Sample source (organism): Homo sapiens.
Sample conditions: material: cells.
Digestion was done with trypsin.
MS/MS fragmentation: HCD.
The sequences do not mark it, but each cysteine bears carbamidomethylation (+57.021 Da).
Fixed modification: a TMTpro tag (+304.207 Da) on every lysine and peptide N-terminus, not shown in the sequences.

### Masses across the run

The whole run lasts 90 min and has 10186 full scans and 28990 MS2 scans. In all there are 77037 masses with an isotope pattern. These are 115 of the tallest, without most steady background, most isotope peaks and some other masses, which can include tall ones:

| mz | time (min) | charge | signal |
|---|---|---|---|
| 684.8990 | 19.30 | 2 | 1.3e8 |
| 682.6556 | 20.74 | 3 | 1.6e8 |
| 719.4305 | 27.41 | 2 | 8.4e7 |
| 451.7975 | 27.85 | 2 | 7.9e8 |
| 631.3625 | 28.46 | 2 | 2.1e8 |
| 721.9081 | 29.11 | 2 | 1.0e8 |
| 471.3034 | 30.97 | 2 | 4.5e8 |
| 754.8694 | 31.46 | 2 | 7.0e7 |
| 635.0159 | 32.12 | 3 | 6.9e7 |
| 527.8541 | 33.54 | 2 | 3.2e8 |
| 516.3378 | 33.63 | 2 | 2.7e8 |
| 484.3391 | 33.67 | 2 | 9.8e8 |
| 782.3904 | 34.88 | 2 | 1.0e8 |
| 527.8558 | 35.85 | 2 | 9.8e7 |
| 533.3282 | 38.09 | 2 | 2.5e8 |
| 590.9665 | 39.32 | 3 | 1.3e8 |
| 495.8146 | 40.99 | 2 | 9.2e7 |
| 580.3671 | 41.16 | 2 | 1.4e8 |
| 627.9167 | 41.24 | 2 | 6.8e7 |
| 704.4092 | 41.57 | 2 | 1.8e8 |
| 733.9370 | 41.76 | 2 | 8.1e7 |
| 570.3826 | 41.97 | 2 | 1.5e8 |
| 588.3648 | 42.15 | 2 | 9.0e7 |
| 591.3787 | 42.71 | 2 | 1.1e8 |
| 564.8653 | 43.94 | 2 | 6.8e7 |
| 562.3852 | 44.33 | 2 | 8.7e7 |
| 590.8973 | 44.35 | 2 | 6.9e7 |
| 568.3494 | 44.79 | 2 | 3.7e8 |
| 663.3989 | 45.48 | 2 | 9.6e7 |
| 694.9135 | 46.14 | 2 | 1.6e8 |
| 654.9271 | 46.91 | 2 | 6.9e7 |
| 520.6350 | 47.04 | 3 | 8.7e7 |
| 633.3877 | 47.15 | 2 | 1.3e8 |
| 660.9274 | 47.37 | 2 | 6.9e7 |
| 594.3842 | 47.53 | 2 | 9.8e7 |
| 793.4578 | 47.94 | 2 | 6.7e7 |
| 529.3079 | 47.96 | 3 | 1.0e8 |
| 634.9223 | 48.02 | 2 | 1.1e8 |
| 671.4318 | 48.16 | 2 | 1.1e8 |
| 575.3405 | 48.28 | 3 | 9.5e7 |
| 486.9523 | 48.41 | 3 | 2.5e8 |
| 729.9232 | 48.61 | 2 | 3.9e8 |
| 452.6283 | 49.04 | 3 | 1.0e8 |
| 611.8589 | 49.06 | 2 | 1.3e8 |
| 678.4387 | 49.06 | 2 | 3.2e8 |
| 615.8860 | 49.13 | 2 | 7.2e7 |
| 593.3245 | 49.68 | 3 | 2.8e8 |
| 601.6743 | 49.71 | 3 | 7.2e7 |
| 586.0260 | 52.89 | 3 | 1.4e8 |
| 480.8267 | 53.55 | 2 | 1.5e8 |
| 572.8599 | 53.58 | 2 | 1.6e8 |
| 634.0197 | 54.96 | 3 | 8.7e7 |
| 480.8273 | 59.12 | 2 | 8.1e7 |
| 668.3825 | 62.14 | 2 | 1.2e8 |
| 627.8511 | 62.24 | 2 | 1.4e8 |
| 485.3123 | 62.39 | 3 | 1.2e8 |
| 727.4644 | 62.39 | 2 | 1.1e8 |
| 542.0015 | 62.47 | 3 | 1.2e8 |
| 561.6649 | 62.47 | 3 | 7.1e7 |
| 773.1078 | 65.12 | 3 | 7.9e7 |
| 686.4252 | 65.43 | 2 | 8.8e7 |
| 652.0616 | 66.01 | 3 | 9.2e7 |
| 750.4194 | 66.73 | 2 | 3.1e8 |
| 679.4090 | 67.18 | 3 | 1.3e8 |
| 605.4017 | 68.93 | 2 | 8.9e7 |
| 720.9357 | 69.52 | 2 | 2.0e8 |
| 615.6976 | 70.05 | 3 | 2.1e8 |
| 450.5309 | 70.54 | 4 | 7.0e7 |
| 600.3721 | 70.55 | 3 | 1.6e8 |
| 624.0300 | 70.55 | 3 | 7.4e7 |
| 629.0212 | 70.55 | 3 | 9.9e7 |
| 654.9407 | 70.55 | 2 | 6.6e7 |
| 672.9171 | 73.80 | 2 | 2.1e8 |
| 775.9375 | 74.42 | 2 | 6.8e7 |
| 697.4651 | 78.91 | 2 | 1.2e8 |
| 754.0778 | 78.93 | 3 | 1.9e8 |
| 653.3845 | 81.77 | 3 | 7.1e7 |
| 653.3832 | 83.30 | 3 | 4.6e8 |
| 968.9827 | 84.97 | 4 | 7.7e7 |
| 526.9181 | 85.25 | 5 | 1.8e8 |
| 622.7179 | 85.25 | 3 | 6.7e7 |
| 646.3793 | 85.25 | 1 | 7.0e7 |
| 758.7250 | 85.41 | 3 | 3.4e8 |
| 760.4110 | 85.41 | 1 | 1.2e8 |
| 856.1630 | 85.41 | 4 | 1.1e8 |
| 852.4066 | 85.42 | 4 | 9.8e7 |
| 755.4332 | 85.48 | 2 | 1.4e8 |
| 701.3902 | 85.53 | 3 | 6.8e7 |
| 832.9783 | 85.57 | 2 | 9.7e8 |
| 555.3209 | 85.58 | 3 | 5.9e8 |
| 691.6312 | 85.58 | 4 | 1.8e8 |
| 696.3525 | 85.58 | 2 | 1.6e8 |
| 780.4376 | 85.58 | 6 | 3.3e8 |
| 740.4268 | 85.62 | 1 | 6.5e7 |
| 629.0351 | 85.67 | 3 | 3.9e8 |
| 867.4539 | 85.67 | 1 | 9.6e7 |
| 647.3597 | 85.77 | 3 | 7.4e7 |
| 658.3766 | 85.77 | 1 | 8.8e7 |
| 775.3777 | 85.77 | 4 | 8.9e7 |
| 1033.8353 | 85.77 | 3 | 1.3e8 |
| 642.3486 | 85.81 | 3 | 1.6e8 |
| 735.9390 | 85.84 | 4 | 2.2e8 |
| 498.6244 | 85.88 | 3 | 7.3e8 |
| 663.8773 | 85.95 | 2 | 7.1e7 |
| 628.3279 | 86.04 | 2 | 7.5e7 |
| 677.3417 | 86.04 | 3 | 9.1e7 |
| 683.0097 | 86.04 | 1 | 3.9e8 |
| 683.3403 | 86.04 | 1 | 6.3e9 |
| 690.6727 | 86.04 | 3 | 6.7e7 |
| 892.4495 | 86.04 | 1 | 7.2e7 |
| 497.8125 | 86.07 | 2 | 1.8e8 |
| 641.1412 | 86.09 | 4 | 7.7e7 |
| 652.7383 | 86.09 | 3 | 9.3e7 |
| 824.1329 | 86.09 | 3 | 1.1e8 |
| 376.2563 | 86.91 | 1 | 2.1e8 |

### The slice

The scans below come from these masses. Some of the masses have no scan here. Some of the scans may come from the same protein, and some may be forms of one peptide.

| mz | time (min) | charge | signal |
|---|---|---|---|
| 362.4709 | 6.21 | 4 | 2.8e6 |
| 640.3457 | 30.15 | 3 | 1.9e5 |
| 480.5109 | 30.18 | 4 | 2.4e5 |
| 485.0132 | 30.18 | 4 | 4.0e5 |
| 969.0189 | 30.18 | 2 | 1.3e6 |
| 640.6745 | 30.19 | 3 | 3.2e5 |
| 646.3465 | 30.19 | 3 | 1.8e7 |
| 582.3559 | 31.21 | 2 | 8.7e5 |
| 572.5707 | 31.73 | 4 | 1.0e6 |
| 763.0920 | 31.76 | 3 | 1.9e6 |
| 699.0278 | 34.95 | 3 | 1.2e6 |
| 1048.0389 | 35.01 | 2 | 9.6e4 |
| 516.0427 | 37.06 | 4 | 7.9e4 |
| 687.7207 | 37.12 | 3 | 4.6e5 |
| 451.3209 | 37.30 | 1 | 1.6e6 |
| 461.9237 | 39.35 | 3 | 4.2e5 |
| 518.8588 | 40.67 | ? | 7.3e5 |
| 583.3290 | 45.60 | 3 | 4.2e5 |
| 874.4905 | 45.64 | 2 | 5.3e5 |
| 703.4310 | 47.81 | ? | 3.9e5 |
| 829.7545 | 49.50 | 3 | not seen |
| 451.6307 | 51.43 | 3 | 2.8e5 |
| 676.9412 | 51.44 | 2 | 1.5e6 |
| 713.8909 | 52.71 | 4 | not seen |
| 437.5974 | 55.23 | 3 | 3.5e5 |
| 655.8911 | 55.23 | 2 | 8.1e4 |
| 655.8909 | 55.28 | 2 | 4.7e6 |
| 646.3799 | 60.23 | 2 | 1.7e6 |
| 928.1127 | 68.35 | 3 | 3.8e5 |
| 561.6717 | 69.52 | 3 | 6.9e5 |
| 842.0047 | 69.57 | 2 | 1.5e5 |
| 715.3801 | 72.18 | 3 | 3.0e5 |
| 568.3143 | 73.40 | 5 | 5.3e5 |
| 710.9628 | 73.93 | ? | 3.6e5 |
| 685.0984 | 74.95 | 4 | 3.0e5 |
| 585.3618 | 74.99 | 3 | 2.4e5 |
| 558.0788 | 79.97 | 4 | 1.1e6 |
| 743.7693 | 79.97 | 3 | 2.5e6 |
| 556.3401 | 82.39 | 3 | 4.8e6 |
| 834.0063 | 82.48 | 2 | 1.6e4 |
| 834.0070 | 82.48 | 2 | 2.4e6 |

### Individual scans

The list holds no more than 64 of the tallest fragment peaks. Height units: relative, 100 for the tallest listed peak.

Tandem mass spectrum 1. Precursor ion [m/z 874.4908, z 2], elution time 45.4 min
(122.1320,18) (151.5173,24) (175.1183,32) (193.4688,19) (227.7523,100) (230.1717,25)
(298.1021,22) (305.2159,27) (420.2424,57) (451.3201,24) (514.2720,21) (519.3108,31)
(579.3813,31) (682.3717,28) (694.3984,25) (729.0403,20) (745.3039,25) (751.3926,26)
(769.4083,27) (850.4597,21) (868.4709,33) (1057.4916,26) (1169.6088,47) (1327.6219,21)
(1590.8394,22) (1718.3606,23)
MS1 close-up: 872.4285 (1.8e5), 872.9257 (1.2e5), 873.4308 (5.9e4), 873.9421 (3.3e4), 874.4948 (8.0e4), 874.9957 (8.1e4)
Fragment assignments:
y1 +K: 451.3201
y2 +Q: 579.3813
y3 +D: 694.3984
b1 +D: 420.2424
b2 +V: 519.3108
b3 +Y: 682.3717
b4 +S: 769.4083
b5 +V: 868.4709
b8 +SVD: 1169.6088
b4-H2O: 751.3926
b5-H2O: 850.4597
tag ion: 305.2159
Ranked matches: {"DVYSVSVDQK": "99%"}

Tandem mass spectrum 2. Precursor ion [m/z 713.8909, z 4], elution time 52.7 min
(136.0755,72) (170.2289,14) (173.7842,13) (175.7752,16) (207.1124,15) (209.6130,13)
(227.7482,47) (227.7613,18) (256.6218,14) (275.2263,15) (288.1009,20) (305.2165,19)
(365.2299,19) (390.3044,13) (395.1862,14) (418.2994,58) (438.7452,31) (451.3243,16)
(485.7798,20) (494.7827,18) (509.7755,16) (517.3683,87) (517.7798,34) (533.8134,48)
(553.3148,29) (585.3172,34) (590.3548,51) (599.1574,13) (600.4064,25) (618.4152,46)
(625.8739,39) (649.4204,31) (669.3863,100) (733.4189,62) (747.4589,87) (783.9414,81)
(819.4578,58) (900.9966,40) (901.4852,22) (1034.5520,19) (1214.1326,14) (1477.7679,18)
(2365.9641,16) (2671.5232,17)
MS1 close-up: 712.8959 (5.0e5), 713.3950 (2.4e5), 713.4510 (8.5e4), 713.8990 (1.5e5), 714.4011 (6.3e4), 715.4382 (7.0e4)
Fragment assignments:
y1 +K: 451.3243
y3 +PT: 649.4204
y7²⁺: 533.8134
y8²⁺ +L: 590.3548
y9²⁺ +A: 625.8739
y10²⁺ +S: 669.3863
y11²⁺ +Q: 733.4189
y12²⁺ +T: 783.9414
y13²⁺ +A: 819.4578
y14²⁺ +Y: 900.9966
b1 +L: 418.2994
b2 +V: 517.3683
b3 +T: 618.4152
b4 +E: 747.4589
b3-H2O: 600.4064
b7-H2O: 1034.5520
a1: 390.3044
imm(Y): 136.0755
tag ion: 305.2165
Ranked matches: {"LVTEM[+15.9949]GTYATQSALSSSRPTK": "99%"}

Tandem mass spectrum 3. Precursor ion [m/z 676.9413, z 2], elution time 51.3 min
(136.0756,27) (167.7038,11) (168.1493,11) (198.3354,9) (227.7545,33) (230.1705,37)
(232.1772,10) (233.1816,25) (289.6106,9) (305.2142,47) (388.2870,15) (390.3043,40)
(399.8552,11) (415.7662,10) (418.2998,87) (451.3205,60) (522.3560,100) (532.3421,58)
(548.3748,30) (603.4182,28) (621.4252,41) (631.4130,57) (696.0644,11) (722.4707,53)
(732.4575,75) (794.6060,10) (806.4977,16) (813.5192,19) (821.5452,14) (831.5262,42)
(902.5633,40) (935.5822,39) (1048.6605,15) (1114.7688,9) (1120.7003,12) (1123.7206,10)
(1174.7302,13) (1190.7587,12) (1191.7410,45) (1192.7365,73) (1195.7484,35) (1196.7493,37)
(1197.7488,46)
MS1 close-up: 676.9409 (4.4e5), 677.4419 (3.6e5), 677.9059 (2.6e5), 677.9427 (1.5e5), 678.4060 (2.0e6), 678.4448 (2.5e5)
Fragment assignments:
y1 +K: 451.3205
y2 +A: 522.3560
y3 +V: 621.4252
y4 +T: 722.4707
y5 +V: 821.5452
y6 +N: 935.5822
b1 +I: 418.2998
b2 +N: 532.3421
b3 +V: 631.4130
b4 +T: 732.4575
b5 +V: 831.5262
b6 +A: 902.5633
b5-H2O: 813.5192
a1: 390.3043
a3: 603.4182
tag ion: 305.2142
Ranked matches: {"INVTVAK": "99%"}

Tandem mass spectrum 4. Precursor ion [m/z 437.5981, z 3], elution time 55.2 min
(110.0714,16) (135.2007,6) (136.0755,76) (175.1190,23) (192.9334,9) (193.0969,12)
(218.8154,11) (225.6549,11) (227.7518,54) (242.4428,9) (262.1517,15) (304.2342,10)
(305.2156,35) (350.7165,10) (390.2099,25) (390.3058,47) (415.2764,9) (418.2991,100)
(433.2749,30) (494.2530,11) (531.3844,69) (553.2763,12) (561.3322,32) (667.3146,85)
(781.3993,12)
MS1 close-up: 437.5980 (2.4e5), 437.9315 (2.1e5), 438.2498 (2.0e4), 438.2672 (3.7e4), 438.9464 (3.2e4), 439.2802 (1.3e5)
Fragment assignments:
y1 +R: 175.1190
y2 +S: 262.1517
y3 +Q: 390.2099
y4 +Y: 553.2763
y6 +GG: 667.3146
b1 +I: 418.2991
b2 +L: 531.3844
a1: 390.3058
imm(Y): 136.0755
tag ion: 305.2156
Ranked matches: {"ILLGGYQSR": "99%"}

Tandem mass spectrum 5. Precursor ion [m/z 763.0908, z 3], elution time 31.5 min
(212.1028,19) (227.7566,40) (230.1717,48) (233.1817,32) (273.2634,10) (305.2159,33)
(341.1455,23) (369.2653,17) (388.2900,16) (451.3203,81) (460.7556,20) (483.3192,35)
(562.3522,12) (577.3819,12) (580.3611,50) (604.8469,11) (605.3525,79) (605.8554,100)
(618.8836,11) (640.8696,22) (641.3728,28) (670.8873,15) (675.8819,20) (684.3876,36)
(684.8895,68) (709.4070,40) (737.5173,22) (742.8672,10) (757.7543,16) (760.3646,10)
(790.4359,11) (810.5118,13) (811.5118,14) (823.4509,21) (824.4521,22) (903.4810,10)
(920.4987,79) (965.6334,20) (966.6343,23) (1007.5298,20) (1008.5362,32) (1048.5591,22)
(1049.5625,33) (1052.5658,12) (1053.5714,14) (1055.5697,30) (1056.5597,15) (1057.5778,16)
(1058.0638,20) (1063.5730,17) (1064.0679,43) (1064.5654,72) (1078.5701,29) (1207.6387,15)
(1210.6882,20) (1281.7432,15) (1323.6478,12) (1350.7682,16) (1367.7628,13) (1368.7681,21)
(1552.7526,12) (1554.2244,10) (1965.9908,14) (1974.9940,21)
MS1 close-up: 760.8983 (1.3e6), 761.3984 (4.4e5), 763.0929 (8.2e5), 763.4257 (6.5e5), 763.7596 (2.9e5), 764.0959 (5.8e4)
Fragment assignments:
y1 +K: 451.3203
y2 +E: 580.3611
y3 +E: 709.4070
y4 +N: 823.4509
y5 +P: 920.4987
y5²⁺: 460.7556
y6 +S: 1007.5298
y7 +A: 1078.5701
b1 +K: 737.5173
b1²⁺: 369.2653
b3 +LD: 965.6334
b3²⁺: 483.3192
b5²⁺ +ED: 605.3525
b6²⁺ +A: 640.8696
b7 +S: 1367.7628
b7²⁺: 684.3876
y2-H2O: 562.3522
y5-NH3: 903.4810
b7-NH3²⁺: 675.8819
PNE internal: 341.1455
tag ion: 305.2159
b5²⁺ iso1: 605.8554
b6²⁺ iso1: 641.3728
y4 iso1: 824.4521
b3 iso1: 966.6343
b7 iso1: 1368.7681
Ranked matches: {"KLDEDASPNEEK": "99%"}

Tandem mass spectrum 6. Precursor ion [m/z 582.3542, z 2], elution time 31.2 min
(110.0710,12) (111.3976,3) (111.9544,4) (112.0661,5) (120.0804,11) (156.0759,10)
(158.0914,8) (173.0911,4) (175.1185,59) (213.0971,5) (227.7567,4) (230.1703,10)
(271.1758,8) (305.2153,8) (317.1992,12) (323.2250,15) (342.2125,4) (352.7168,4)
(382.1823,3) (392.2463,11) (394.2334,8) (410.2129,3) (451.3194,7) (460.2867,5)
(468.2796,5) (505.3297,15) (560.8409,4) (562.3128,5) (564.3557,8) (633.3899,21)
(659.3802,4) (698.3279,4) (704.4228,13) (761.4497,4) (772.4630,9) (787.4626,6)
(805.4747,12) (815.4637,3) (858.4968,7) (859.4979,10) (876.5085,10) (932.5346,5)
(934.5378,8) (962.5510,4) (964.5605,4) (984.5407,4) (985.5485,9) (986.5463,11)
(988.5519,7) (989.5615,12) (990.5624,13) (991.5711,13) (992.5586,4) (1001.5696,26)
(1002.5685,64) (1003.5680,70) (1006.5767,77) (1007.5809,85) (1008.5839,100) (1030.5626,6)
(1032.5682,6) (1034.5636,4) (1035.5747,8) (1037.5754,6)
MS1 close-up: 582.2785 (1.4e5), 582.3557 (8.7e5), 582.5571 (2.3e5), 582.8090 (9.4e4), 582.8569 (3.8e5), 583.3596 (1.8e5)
Fragment assignments:
y1 +R: 175.1185
y4 +TAL: 460.2867
y6 +QA: 659.3802
y7 +L: 772.4630
b1 +S: 392.2463
b2 +L: 505.3297
b3 +Q: 633.3899
b4 +A: 704.4228
b5 +T: 805.4747
b6 +A: 876.5085
y1-NH3: 158.0914
y2-NH3: 271.1758
y3-NH3: 342.2125
b5-H2O: 787.4626
b6-H2O: 858.4968
tag ion: 305.2153
Ranked matches: {"SLQATALR": "90%"}

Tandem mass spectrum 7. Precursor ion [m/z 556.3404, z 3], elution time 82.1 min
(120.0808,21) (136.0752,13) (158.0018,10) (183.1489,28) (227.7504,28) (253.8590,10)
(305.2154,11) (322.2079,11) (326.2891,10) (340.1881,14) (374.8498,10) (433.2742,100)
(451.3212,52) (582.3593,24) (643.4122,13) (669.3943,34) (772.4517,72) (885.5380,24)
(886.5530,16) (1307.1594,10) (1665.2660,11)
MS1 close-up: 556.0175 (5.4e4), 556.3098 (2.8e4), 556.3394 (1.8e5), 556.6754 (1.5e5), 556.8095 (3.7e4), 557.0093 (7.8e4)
Fragment assignments:
y1 +K: 451.3212
y2 +M: 582.3593
y3 +S: 669.3943
b1 +Q: 433.2742
b3 +PI: 643.4122
b4 +E: 772.4517
b5 +L: 885.5380
PIE internal: 340.1881
tag ion: 305.2154
Ranked matches: {"QPIELLSMK": "99%"}

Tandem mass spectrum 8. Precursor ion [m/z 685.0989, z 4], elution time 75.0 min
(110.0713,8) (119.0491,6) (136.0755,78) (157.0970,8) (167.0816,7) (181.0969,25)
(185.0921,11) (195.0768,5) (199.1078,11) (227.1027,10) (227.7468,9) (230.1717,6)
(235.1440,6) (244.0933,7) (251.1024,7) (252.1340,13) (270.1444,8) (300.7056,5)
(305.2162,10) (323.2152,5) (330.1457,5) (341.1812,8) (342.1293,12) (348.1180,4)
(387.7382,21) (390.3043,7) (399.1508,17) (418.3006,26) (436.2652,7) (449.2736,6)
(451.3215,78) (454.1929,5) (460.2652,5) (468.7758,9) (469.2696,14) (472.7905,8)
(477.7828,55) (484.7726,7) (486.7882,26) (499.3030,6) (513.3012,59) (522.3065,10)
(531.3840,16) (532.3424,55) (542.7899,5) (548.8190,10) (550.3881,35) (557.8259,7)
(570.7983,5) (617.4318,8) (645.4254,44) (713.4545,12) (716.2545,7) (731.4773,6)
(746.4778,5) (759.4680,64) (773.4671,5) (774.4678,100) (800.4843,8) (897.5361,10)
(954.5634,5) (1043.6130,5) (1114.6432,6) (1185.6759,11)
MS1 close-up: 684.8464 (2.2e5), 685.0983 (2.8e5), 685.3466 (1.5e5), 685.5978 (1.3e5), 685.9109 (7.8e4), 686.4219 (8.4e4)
Fragment assignments:
y1 +K: 451.3215
y2 +V: 550.3881
y3 +Y: 713.4545
y4 +S: 800.4843
y5 +P: 897.5361
y5²⁺: 449.2736
b1 +L: 418.3006
b2 +N: 532.3424
b3 +I: 645.4254
b4 +N: 759.4680
a1: 390.3043
a3: 617.4318
a4: 731.4773
PS-CO internal: 157.0970
PS-H2O internal: 167.0816
PS internal: 185.0921
PE-CO internal: 199.1078
PE internal: 227.1027
YS internal: 251.1024
PED internal: 342.1293
PEDG internal: 399.1508
imm(Y): 136.0755
tag ion: 305.2162
Ranked matches: {"LNINPEDGMADYSDPSYVK via the M+1 peak": "99%"}

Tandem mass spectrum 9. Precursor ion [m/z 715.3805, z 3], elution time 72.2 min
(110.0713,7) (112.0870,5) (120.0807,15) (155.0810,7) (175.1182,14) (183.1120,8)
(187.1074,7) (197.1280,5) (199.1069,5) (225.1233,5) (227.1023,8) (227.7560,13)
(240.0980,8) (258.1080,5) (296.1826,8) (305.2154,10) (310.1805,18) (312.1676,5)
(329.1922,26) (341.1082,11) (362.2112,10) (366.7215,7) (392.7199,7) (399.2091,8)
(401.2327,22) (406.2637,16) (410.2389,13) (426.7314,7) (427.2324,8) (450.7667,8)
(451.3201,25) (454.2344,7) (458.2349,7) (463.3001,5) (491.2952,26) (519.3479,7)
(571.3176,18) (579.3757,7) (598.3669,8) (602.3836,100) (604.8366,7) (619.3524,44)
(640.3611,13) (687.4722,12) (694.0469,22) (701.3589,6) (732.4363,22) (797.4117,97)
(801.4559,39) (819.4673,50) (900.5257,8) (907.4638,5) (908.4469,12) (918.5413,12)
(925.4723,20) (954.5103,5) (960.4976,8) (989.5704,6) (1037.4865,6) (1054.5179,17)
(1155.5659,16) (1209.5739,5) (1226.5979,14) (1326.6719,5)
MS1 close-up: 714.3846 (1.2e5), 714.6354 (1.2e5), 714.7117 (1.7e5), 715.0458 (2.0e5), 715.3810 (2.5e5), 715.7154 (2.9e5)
Fragment assignments:
y1 +R: 175.1182
y3 +GP: 329.1922
y4 +E: 458.2349
y5 +L: 571.3176
y7 +PE: 797.4117
y7²⁺: 399.2091
y8 +Q: 925.4723
y9 +E: 1054.5179
y10 +T: 1155.5659
y11 +A: 1226.5979
b1 +W: 491.2952
b2 +Q: 619.3524
b3 +L: 732.4363
b4 +S: 819.4673
b5 +V: 918.5413
b6 +A: 989.5704
y3-NH3: 312.1676
y8-H2O: 907.4638
y8-NH3: 908.4469
y8-H2O²⁺: 454.2344
y9-NH3: 1037.4865
y11-NH3: 1209.5739
b4-H2O: 801.4559
b5-H2O: 900.5257
a1: 463.3001
GP internal: 155.0810
SV internal: 187.1074
PE-CO internal: 199.1069
PE internal: 227.1023
EQ-H2O internal: 240.0980
EQ internal: 258.1080
imm(R-NH3): 112.0870
tag ion: 305.2154
Ranked matches: {"WQLSVATEQPELEGPR": "99%"}

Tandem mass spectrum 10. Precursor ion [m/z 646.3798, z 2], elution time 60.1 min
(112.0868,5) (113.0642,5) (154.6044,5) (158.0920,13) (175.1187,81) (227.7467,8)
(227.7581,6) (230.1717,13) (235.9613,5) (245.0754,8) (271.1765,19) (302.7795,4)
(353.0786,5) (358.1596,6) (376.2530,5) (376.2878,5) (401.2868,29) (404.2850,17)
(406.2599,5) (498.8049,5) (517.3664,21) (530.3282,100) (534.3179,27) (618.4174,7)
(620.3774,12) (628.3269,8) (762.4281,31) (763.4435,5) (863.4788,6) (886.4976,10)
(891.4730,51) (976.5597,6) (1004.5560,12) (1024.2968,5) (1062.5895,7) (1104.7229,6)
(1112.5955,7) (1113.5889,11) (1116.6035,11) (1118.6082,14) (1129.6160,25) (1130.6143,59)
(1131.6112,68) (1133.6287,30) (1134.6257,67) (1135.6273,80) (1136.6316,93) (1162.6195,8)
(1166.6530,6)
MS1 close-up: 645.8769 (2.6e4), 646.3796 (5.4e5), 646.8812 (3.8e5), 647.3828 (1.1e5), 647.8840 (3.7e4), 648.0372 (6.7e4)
Fragment assignments:
y1 +R: 175.1187
y3 +LL: 401.2868
y4 +E: 530.3282
y7 +QID: 886.4976
b1 +T: 406.2599
b2 +Q: 534.3179
b4 +ID: 762.4281
b5 +E: 891.4730
b6 +L: 1004.5560
y1-NH3: 158.0920
y2-NH3: 271.1765
y5-NH3: 628.3269
a5: 863.4788
a6: 976.5597
IDE internal: 358.1596
imm(R-NH3): 112.0868
Ranked matches: {"TQIDELLR": "99%"}

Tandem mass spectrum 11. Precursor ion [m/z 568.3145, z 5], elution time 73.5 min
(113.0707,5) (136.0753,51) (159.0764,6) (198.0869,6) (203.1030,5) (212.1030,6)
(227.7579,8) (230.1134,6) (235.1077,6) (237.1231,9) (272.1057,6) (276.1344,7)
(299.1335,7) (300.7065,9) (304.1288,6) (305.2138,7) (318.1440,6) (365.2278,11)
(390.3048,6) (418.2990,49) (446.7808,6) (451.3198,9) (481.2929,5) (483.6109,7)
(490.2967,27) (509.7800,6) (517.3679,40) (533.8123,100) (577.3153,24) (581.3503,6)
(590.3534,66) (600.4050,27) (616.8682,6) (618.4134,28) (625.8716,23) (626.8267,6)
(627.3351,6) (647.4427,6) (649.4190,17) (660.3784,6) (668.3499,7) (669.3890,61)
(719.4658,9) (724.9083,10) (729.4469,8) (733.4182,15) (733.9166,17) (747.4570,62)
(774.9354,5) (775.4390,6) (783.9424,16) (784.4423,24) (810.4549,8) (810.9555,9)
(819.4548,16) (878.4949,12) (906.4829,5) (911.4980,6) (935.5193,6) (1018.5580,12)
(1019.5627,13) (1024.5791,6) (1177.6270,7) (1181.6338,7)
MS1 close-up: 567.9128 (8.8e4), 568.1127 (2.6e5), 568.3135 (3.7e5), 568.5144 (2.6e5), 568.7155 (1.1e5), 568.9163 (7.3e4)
Fragment assignments:
y1 +K: 451.3198
y3 +PT: 649.4190
y5²⁺ +SR: 446.7808
y6²⁺ +S: 490.2967
y7²⁺ +S: 533.8123
y8²⁺ +L: 590.3534
y9²⁺ +A: 625.8716
y10²⁺ +S: 669.3890
y11²⁺ +Q: 733.4182
y12²⁺ +T: 783.9424
y13²⁺ +A: 819.4548
b1 +L: 418.2990
b2 +V: 517.3679
b3 +T: 618.4134
b4 +E: 747.4570
b5 +M: 878.4949
b6 +G: 935.5193
y6-H2O²⁺: 481.2929
y8-H2O²⁺: 581.3503
y9-H2O²⁺: 616.8682
y10-H2O²⁺: 660.3784
y11-NH3²⁺: 724.9083
y12-H2O²⁺: 774.9354
y13-H2O²⁺: 810.4549
b3-H2O: 600.4050
b4-H2O: 729.4469
b7-H2O: 1018.5580
a1: 390.3048
a4: 719.4658
GT internal: 159.0764
TQ-H2O internal: 212.1030
TQ internal: 230.1134
YA internal: 235.1077
imm(Y): 136.0753
tag ion: 305.2138
y11²⁺ iso1: 733.9166
y12-H2O²⁺ iso1: 775.4390
y12²⁺ iso1: 784.4423
y13-H2O²⁺ iso1: 810.9555
b7-H2O iso1: 1019.5627
Ranked matches: {"LVTEMGTYATQSALSSSRPTK via the M+1 peak": "99%"}

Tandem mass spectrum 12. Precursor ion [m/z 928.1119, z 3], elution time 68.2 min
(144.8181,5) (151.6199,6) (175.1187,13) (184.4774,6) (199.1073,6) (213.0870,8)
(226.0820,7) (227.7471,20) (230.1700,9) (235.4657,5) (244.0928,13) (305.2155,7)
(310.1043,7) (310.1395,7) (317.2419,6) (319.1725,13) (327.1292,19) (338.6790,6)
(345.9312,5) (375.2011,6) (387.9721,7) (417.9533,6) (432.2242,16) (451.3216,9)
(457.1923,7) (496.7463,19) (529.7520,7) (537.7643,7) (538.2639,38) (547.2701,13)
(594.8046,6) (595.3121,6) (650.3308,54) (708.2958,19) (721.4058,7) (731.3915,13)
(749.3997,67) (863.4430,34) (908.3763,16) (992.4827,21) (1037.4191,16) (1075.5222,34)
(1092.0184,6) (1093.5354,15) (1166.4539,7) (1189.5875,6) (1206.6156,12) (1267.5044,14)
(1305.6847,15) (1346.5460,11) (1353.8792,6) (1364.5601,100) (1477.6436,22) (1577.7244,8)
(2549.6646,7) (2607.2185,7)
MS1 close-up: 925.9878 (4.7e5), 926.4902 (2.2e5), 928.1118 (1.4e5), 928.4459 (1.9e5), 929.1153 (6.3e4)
Fragment assignments:
y1 +R: 175.1187
y3 +SG: 319.1725
y6 +MEE: 708.2958
y8 +AE: 908.3763
y9 +E: 1037.4191
y10 +E: 1166.4539
y11 +T: 1267.5044
y12 +P: 1364.5601
y13 +I: 1477.6436
b3 +SEE: 650.3308
b4 +V: 749.3997
b5 +N: 863.4430
b6 +E: 992.4827
b7 +T: 1093.5354
b8 +L: 1206.6156
b9 +V: 1305.6847
y12-H2O: 1346.5460
b4-H2O: 731.3915
b7-H2O: 1075.5222
b8-NH3: 1189.5875
a4: 721.4058
PT internal: 199.1073
NE-H2O internal: 226.0820
NE internal: 244.0928
PTEE internal: 457.1923
tag ion: 305.2155
Ranked matches: {"SEEVNETLVIPTEEAEMEESGR": "99%"}

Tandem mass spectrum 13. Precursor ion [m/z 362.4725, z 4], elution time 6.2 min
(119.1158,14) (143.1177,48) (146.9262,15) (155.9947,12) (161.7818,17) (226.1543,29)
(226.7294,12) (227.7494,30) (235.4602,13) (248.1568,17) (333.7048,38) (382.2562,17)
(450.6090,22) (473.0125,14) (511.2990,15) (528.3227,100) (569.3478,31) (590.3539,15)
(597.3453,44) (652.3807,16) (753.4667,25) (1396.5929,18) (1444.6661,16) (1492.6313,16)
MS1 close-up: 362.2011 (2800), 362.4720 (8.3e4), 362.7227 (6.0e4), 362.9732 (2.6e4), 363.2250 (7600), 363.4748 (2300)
Fragment assignments: none made
Ranked matches: not identified

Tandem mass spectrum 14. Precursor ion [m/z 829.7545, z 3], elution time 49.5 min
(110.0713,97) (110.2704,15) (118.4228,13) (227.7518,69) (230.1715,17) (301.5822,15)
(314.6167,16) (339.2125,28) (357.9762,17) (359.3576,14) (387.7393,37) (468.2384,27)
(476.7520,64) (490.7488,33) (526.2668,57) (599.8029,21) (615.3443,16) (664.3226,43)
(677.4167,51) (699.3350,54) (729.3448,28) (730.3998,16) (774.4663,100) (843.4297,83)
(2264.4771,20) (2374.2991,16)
Fragment assignments:
y3 +PEK: 677.4167
y3²⁺: 339.2125
y4 +P: 774.4663
y4²⁺: 387.7393
b2 +FY: 615.3443
b4 +NN: 843.4297
b5²⁺ +H: 490.7488
b6²⁺ +A: 526.2668
b7²⁺ +F: 599.8029
b8²⁺ +E: 664.3226
imm(H): 110.0713
Ranked matches: {"FYNNHAFEEQEPPEK": "99%"}

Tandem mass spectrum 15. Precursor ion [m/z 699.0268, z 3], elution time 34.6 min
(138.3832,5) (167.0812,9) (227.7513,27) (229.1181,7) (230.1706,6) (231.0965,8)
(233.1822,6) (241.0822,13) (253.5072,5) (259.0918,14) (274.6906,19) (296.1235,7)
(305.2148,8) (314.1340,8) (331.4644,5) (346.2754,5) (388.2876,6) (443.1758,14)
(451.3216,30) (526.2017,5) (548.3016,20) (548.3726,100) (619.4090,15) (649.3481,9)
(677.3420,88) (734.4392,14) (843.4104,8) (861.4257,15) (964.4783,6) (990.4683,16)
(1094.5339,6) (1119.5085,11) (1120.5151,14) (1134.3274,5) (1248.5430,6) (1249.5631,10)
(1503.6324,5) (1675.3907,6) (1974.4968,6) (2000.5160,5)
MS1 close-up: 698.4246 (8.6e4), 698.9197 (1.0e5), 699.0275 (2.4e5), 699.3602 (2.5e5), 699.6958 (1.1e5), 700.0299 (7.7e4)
Fragment assignments:
y1 +K: 451.3216
y2 +P: 548.3726
y2²⁺: 274.6906
y3 +A: 619.4090
y4 +D: 734.4392
b2 +NE: 548.3016
b3 +E: 677.3420
b5 +PS: 861.4257
b6 +E: 990.4683
b7 +E: 1119.5085
b8 +E: 1248.5430
b5-H2O: 843.4104
a3: 649.3481
ID internal: 229.1181
EE-CO internal: 231.0965
EE-H2O internal: 241.0822
EE internal: 259.0918
EPS-H2O internal: 296.1235
EPS internal: 314.1340
EEPS internal: 443.1758
tag ion: 305.2148
b7 iso1: 1120.5151
Ranked matches: {"NEEPSEEEIDAPK": "99%"}

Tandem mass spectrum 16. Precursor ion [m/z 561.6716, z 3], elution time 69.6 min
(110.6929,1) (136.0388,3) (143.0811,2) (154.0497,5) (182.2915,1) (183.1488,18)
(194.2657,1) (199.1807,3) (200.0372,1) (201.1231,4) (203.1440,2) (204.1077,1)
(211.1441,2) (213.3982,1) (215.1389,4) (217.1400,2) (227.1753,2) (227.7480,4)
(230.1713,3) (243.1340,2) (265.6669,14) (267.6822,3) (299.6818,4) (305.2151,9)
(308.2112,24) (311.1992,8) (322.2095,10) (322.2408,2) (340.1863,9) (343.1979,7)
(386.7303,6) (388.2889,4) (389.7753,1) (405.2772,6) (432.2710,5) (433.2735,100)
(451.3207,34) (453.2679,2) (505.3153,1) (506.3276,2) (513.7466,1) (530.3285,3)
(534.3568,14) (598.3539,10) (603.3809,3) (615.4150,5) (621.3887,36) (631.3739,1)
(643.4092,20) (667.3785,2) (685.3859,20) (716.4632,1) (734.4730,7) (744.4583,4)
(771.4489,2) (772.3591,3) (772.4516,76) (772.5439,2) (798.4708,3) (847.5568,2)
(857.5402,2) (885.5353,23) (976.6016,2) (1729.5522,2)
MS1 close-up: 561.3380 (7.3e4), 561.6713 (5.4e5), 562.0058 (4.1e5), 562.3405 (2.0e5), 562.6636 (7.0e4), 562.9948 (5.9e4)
Against scan 7, the neutral mass is about 15.99 Da heavier. Recurring here: that scan's b1, b3, b4, b5 and y1. Shifted by that mass: that scan's y2 to 598.3539, y3 to 685.3859.
Fragment assignments:
y1 +K: 451.3207
y2 +M[+15.9949]: 598.3539
y2²⁺: 299.6818
y3 +S: 685.3859
y3²⁺: 343.1979
y4 +L: 798.4708
b1 +Q: 433.2735
b2 +P: 530.3285
b3 +I: 643.4092
b4 +E: 772.4516
b5 +L: 885.5353
y2-CH4SO: 534.3568
y2-CH4SO²⁺: 267.6822
y3-CH4SO: 621.3887
y3-H2O: 667.3785
y3-CH4SO²⁺: 311.1992
y4-CH4SO: 734.4730
y5-CH4SO: 847.5568
y6-CH4SO: 976.6016
a1: 405.2772
a3: 615.4150
a4: 744.4583
a5: 857.5402
PI-CO internal: 183.1488
LL-CO internal: 199.1807
LS internal: 201.1231
PI internal: 211.1441
IE-CO internal: 215.1389
LL internal: 227.1753
IE internal: 243.1340
PIE internal: 340.1863
PIEL internal: 453.2679
tag ion: 305.2151
Ranked matches: {"QPIELLSM[+15.9949]K": "99%"}

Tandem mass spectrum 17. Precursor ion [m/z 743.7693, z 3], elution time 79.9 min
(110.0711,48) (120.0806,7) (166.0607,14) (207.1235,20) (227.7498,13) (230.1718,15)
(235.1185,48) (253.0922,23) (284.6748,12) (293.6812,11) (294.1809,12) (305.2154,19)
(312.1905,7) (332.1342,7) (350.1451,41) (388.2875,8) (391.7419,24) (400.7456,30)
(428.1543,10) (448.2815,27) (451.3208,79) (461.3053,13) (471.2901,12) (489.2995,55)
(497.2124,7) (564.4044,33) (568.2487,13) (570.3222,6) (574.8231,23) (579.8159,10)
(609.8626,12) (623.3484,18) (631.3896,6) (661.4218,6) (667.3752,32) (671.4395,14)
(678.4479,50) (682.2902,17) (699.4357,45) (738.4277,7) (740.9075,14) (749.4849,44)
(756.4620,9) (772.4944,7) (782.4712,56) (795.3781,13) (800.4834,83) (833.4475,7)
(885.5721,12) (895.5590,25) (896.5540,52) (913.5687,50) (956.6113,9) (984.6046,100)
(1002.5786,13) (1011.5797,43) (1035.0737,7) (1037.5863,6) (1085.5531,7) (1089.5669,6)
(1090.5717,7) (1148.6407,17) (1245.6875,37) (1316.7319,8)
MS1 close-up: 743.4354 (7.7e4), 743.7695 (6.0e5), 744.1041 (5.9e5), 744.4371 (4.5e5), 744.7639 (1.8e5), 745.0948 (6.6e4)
Fragment assignments:
y1 +K: 451.3208
y2 +I: 564.4044
y3 +N: 678.4479
y4 +A: 749.4849
y5 +F: 896.5540
y6 +D: 1011.5797
y7 +H: 1148.6407
y7²⁺: 574.8231
y8 +P: 1245.6875
y8²⁺: 623.3484
y9 +A: 1316.7319
b2 +PS: 489.2995
b4 +PL: 699.4357
b5 +T: 800.4834
b6 +L: 913.5687
b7 +A: 984.6046
b9²⁺ +PH: 609.8626
b10²⁺ +D: 667.3752
b11²⁺ +F: 740.9075
b13²⁺ +AN: 833.4475
y3-NH3: 661.4218
b2-H2O: 471.2901
b5-H2O: 782.4712
b6-H2O: 895.5590
a2: 461.3053
a4: 671.4395
a5: 772.4944
a6: 885.5721
a7: 956.6113
PH-CO internal: 207.1235
PH internal: 235.1185
HD internal: 253.0922
PLT-H2O internal: 294.1809
PLT internal: 312.1905
PHD internal: 350.1451
PHDF internal: 497.2124
PHDFA internal: 568.2487
PHDFAN internal: 682.2902
imm(H): 110.0711
imm(F): 120.0806
tag ion: 305.2154
Ranked matches: {"PSPLTLAPHDFANIK": "99%"}

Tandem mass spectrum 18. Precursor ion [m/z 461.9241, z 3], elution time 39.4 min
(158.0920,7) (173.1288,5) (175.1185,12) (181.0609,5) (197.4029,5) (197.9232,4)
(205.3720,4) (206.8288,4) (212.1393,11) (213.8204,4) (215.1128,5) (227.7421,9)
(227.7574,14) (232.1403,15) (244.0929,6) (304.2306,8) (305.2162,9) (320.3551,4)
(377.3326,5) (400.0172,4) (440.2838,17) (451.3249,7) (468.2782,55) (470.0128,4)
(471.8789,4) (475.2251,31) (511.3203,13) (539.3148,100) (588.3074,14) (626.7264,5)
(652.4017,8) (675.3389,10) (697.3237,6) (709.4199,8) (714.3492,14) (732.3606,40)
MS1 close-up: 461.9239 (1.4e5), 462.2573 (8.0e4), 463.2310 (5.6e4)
Fragment assignments:
y1 +R: 175.1185
y2 +G: 232.1403
y4 +NE: 475.2251
y5 +L: 588.3074
y6 +S: 675.3389
y7 +G: 732.3606
b1 +Y: 468.2782
b2 +A: 539.3148
b3 +I: 652.4017
b4 +G: 709.4199
y1-NH3: 158.0920
y2-NH3: 215.1128
y7-H2O: 714.3492
a1: 440.2838
a2: 511.3203
NE internal: 244.0929
tag ion: 305.2162
Ranked matches: {"YAIGSLNEGR": "99%"}

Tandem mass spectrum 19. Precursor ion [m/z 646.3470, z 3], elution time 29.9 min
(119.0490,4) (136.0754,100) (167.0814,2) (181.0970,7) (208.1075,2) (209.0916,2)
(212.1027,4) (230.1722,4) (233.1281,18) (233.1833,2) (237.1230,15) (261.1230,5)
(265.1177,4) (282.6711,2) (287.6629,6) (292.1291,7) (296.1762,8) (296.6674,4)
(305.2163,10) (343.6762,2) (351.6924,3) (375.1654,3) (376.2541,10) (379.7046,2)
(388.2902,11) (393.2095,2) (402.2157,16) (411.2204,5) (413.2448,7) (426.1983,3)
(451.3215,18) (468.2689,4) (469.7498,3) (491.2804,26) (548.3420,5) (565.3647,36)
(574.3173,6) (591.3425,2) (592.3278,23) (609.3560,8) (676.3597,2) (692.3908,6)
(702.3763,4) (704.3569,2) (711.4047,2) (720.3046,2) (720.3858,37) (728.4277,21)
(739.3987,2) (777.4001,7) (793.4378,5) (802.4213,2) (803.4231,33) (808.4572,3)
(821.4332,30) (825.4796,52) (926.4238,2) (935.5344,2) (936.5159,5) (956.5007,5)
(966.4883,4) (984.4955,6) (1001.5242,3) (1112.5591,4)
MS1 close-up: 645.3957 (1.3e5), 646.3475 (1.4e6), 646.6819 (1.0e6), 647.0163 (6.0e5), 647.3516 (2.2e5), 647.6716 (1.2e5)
Fragment assignments:
y1 +K: 451.3215
y2 +N: 565.3647
y3 +Y: 728.4277
y4 +P: 825.4796
y4²⁺: 413.2448
b1 +A: 376.2541
b2 +D: 491.2804
b3 +T: 592.3278
b4 +Q: 720.3858
b5 +T: 821.4332
b6 +Y: 984.4955
b7 +Q: 1112.5591
y2-NH3: 548.3420
y3-NH3: 711.4047
y4-NH3: 808.4572
y5-NH3: 936.5159
b3-H2O: 574.3173
b4-H2O: 702.3763
b5-H2O: 803.4231
b6-H2O: 966.4883
a4: 692.3908
a5: 793.4378
a6: 956.5007
PY-CO internal: 233.1281
TY-CO internal: 237.1230
PY internal: 261.1230
TY internal: 265.1177
YQ internal: 292.1291
PYN internal: 375.1654
imm(Y): 136.0754
tag ion: 305.2163
Ranked matches: {"ADTQTYQPYNK": "99%"}

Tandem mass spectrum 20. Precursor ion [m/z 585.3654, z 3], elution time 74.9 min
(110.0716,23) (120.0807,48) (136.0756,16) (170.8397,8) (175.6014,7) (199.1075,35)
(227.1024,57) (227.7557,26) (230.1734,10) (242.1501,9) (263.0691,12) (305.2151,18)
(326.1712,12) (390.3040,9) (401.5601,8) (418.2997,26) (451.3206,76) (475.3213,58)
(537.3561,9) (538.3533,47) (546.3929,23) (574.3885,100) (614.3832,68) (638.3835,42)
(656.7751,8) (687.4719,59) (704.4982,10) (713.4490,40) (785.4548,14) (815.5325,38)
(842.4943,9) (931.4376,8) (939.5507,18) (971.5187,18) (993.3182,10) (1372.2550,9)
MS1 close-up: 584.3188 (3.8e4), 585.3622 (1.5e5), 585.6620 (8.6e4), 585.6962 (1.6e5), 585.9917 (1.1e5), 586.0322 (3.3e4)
Fragment assignments:
y1 +K: 451.3206
y2 +Y: 614.3832
y3 +V: 713.4490
y4 +E: 842.4943
y5 +P: 939.5507
b1 +L: 418.2997
b2 +G: 475.3213
b3 +V: 574.3885
b4 +L: 687.4719
b5 +Q: 815.5325
a1: 390.3040
a3: 546.3929
PE-CO internal: 199.1075
PE internal: 227.1024
LQ internal: 242.1501
PEV internal: 326.1712
imm(Y): 136.0756
tag ion: 305.2151
Ranked matches: {"LGVLQPEVYK": "90%"}

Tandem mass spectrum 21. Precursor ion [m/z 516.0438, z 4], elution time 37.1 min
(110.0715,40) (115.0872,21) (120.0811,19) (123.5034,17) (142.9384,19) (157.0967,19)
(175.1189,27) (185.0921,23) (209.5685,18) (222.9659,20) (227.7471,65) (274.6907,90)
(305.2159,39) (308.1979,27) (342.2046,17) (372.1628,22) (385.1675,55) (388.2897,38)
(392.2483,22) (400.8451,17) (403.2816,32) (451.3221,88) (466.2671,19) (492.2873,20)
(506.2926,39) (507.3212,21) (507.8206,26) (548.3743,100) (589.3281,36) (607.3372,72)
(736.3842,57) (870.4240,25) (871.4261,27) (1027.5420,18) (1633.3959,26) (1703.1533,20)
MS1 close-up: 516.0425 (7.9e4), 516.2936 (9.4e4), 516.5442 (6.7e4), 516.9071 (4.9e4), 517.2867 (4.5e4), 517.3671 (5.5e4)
Fragment assignments:
y1 +K: 451.3221
y2 +P: 548.3743
y2²⁺: 274.6907
y7²⁺: 507.3212
b1 +S: 392.2483
b2 +N: 506.2926
b3 +T: 607.3372
b4 +E: 736.3842
b3-H2O: 589.3281
SP-CO internal: 157.0967
SP internal: 185.0921
PPI internal: 308.1979
PPIAS internal: 466.2671
tag ion: 305.2159
Ranked matches: {"SNTEPQSPPIASPK": "99%"}

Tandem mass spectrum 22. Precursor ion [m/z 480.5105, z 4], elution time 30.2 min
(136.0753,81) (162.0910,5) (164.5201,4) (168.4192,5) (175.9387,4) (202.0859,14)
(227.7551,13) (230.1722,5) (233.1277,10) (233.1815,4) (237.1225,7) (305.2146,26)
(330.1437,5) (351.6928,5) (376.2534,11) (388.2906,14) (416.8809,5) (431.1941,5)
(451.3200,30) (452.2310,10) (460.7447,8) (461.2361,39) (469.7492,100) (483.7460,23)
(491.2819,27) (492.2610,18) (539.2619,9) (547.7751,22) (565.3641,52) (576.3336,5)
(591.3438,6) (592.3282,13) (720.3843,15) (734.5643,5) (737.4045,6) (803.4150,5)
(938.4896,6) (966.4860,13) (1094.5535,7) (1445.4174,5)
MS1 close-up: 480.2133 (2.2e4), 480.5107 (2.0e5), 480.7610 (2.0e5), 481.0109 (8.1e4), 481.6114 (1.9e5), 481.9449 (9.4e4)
Against scan 19, the neutral mass is about 18.01 Da lighter. The peaks in common include scan 19's b1, b2, b3, b4, y1 and y2. Moved by the same mass: scan 19's b5 to 803.4150, b6 to 966.4860, b7 to 1094.5535.
Fragment assignments:
y1 +K: 451.3200
y2 +N: 565.3641
b1 +A: 376.2534
b2 +D: 491.2819
b3 +T: 592.3282
b4 +Q: 720.3843
b5 +T[-18.0106]: 803.4150
b6 +Y: 966.4860
b7 +Q: 1094.5535
a6: 938.4896
imm(Y): 136.0753
tag ion: 305.2146
Ranked matches: {"ADTQT[-18.0106]YQPYNK": "85%"}

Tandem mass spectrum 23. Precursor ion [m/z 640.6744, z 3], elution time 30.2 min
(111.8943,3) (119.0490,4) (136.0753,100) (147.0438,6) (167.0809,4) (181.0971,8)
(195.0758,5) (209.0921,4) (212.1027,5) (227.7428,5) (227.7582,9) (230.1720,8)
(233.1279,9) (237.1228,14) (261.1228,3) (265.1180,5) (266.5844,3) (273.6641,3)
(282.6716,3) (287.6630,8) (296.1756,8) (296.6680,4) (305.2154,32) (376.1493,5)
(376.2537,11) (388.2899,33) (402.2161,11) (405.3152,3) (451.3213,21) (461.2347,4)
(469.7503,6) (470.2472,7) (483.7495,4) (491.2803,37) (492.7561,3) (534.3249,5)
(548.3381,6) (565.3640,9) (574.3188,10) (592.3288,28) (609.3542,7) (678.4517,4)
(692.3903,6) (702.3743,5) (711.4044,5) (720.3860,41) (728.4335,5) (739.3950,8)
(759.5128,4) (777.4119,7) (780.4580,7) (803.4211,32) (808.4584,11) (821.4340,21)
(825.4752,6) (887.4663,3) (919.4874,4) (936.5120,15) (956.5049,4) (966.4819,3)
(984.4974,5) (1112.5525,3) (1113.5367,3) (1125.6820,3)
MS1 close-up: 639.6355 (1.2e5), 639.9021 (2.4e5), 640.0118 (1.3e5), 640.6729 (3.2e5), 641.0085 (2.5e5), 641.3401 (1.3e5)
Fragment assignments: none made
Ranked matches: none found

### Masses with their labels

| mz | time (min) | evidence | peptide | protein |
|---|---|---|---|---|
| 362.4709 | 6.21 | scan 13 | unknown | - |
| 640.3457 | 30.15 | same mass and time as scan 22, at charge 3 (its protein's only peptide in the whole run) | ADTQT[-18.0106]YQPYNK | ERH (rests on one peptide) |
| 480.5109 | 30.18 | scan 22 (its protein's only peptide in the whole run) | ADTQT[-18.0106]YQPYNK | ERH (rests on one peptide) |
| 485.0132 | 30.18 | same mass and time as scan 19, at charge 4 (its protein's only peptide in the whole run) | ADTQTYQPYNK | ERH (rests on one peptide) |
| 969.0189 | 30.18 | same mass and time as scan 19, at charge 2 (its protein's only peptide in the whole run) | ADTQTYQPYNK | ERH (rests on one peptide) |
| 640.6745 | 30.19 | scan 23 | unknown | - |
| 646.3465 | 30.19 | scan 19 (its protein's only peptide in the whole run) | ADTQTYQPYNK | ERH (rests on one peptide) |
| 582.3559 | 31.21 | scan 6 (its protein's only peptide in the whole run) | SLQATALR | TEX10 (rests on one peptide) |
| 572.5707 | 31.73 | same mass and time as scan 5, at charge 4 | KLDEDASPNEEK | KLC2 |
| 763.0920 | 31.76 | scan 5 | KLDEDASPNEEK | KLC2 |
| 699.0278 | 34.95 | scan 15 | NEEPSEEEIDAPK | DDX21 |
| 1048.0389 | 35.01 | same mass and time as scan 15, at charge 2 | NEEPSEEEIDAPK | DDX21 |
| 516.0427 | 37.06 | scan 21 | SNTEPQSPPIASPK | TMF1 |
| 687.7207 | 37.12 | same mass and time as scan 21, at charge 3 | SNTEPQSPPIASPK | TMF1 |
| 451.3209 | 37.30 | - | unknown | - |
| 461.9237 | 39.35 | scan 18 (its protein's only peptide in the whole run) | YAIGSLNEGR | ACADSB (rests on one peptide) |
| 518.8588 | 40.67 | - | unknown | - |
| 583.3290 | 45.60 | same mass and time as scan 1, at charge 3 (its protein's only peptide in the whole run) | DVYSVSVDQK | DPCD (rests on one peptide) |
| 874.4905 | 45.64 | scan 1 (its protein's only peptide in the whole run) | DVYSVSVDQK | DPCD (rests on one peptide) |
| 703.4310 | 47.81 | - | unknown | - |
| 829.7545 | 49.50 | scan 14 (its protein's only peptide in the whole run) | FYNNHAFEEQEPPEK | SPA17 (rests on one peptide) |
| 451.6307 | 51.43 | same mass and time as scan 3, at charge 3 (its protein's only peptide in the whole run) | INVTVAK | RBM28 (rests on one peptide) |
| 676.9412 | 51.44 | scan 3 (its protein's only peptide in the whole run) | INVTVAK | RBM28 (rests on one peptide) |
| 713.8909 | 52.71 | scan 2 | LVTEM[+15.9949]GTYATQSALSSSRPTK | COPB1 |
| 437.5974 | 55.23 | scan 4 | ILLGGYQSR | CDC5L |
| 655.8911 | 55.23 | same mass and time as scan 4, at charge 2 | ILLGGYQSR | CDC5L |
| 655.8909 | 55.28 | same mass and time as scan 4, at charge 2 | ILLGGYQSR | CDC5L |
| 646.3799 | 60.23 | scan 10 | TQIDELLR | TMF1 |
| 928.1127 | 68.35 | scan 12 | SEEVNETLVIPTEEAEMEESGR | TMF1 |
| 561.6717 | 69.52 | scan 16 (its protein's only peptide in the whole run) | QPIELLSM[+15.9949]K | BCAS2 (rests on one peptide) |
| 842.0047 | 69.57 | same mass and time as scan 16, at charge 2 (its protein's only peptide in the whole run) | QPIELLSM[+15.9949]K | BCAS2 (rests on one peptide) |
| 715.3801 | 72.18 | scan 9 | WQLSVATEQPELEGPR | DDX21 |
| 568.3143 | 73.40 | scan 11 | LVTEMGTYATQSALSSSRPTK via the M+1 peak | COPB1 |
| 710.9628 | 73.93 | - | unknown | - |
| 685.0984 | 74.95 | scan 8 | LNINPEDGMADYSDPSYVK via the M+1 peak | CDC5L |
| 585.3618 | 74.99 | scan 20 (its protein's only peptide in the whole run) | LGVLQPEVYK | BRCA1 (rests on one peptide) |
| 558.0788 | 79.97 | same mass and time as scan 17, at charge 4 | PSPLTLAPHDFANIK | COPB1 |
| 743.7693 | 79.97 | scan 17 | PSPLTLAPHDFANIK | COPB1 |
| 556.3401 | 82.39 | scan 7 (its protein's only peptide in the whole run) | QPIELLSMK | BCAS2 (rests on one peptide) |
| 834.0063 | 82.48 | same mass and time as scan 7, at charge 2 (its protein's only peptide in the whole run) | QPIELLSMK | BCAS2 (rests on one peptide) |
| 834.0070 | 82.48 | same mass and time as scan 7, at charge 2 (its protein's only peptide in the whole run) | QPIELLSMK | BCAS2 (rests on one peptide) |

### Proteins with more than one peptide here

- Scans 2, 11 and 17: 2 peptides of Coatomer subunit beta (COPB1, P53618). These scans cover residues 514-534 and 772-786 of its 953 residues.
- Scans 4 and 8: 2 peptides of Cell division cycle 5-like protein (CDC5L, Q99459). These scans cover residues 448-466 and 719-727 of its 802 residues.
- Scans 9 and 15: 2 peptides of Nucleolar RNA helicase 2 (DDX21, Q9NR30). These scans cover residues 117-129 and 703-718 of its 783 residues.
- Scans 10, 12 and 21: 3 peptides of TATA element modulatory factor (TMF1, P82094). These scans cover residues 66-79, 377-398 and 1082-1089 of its 1093 residues.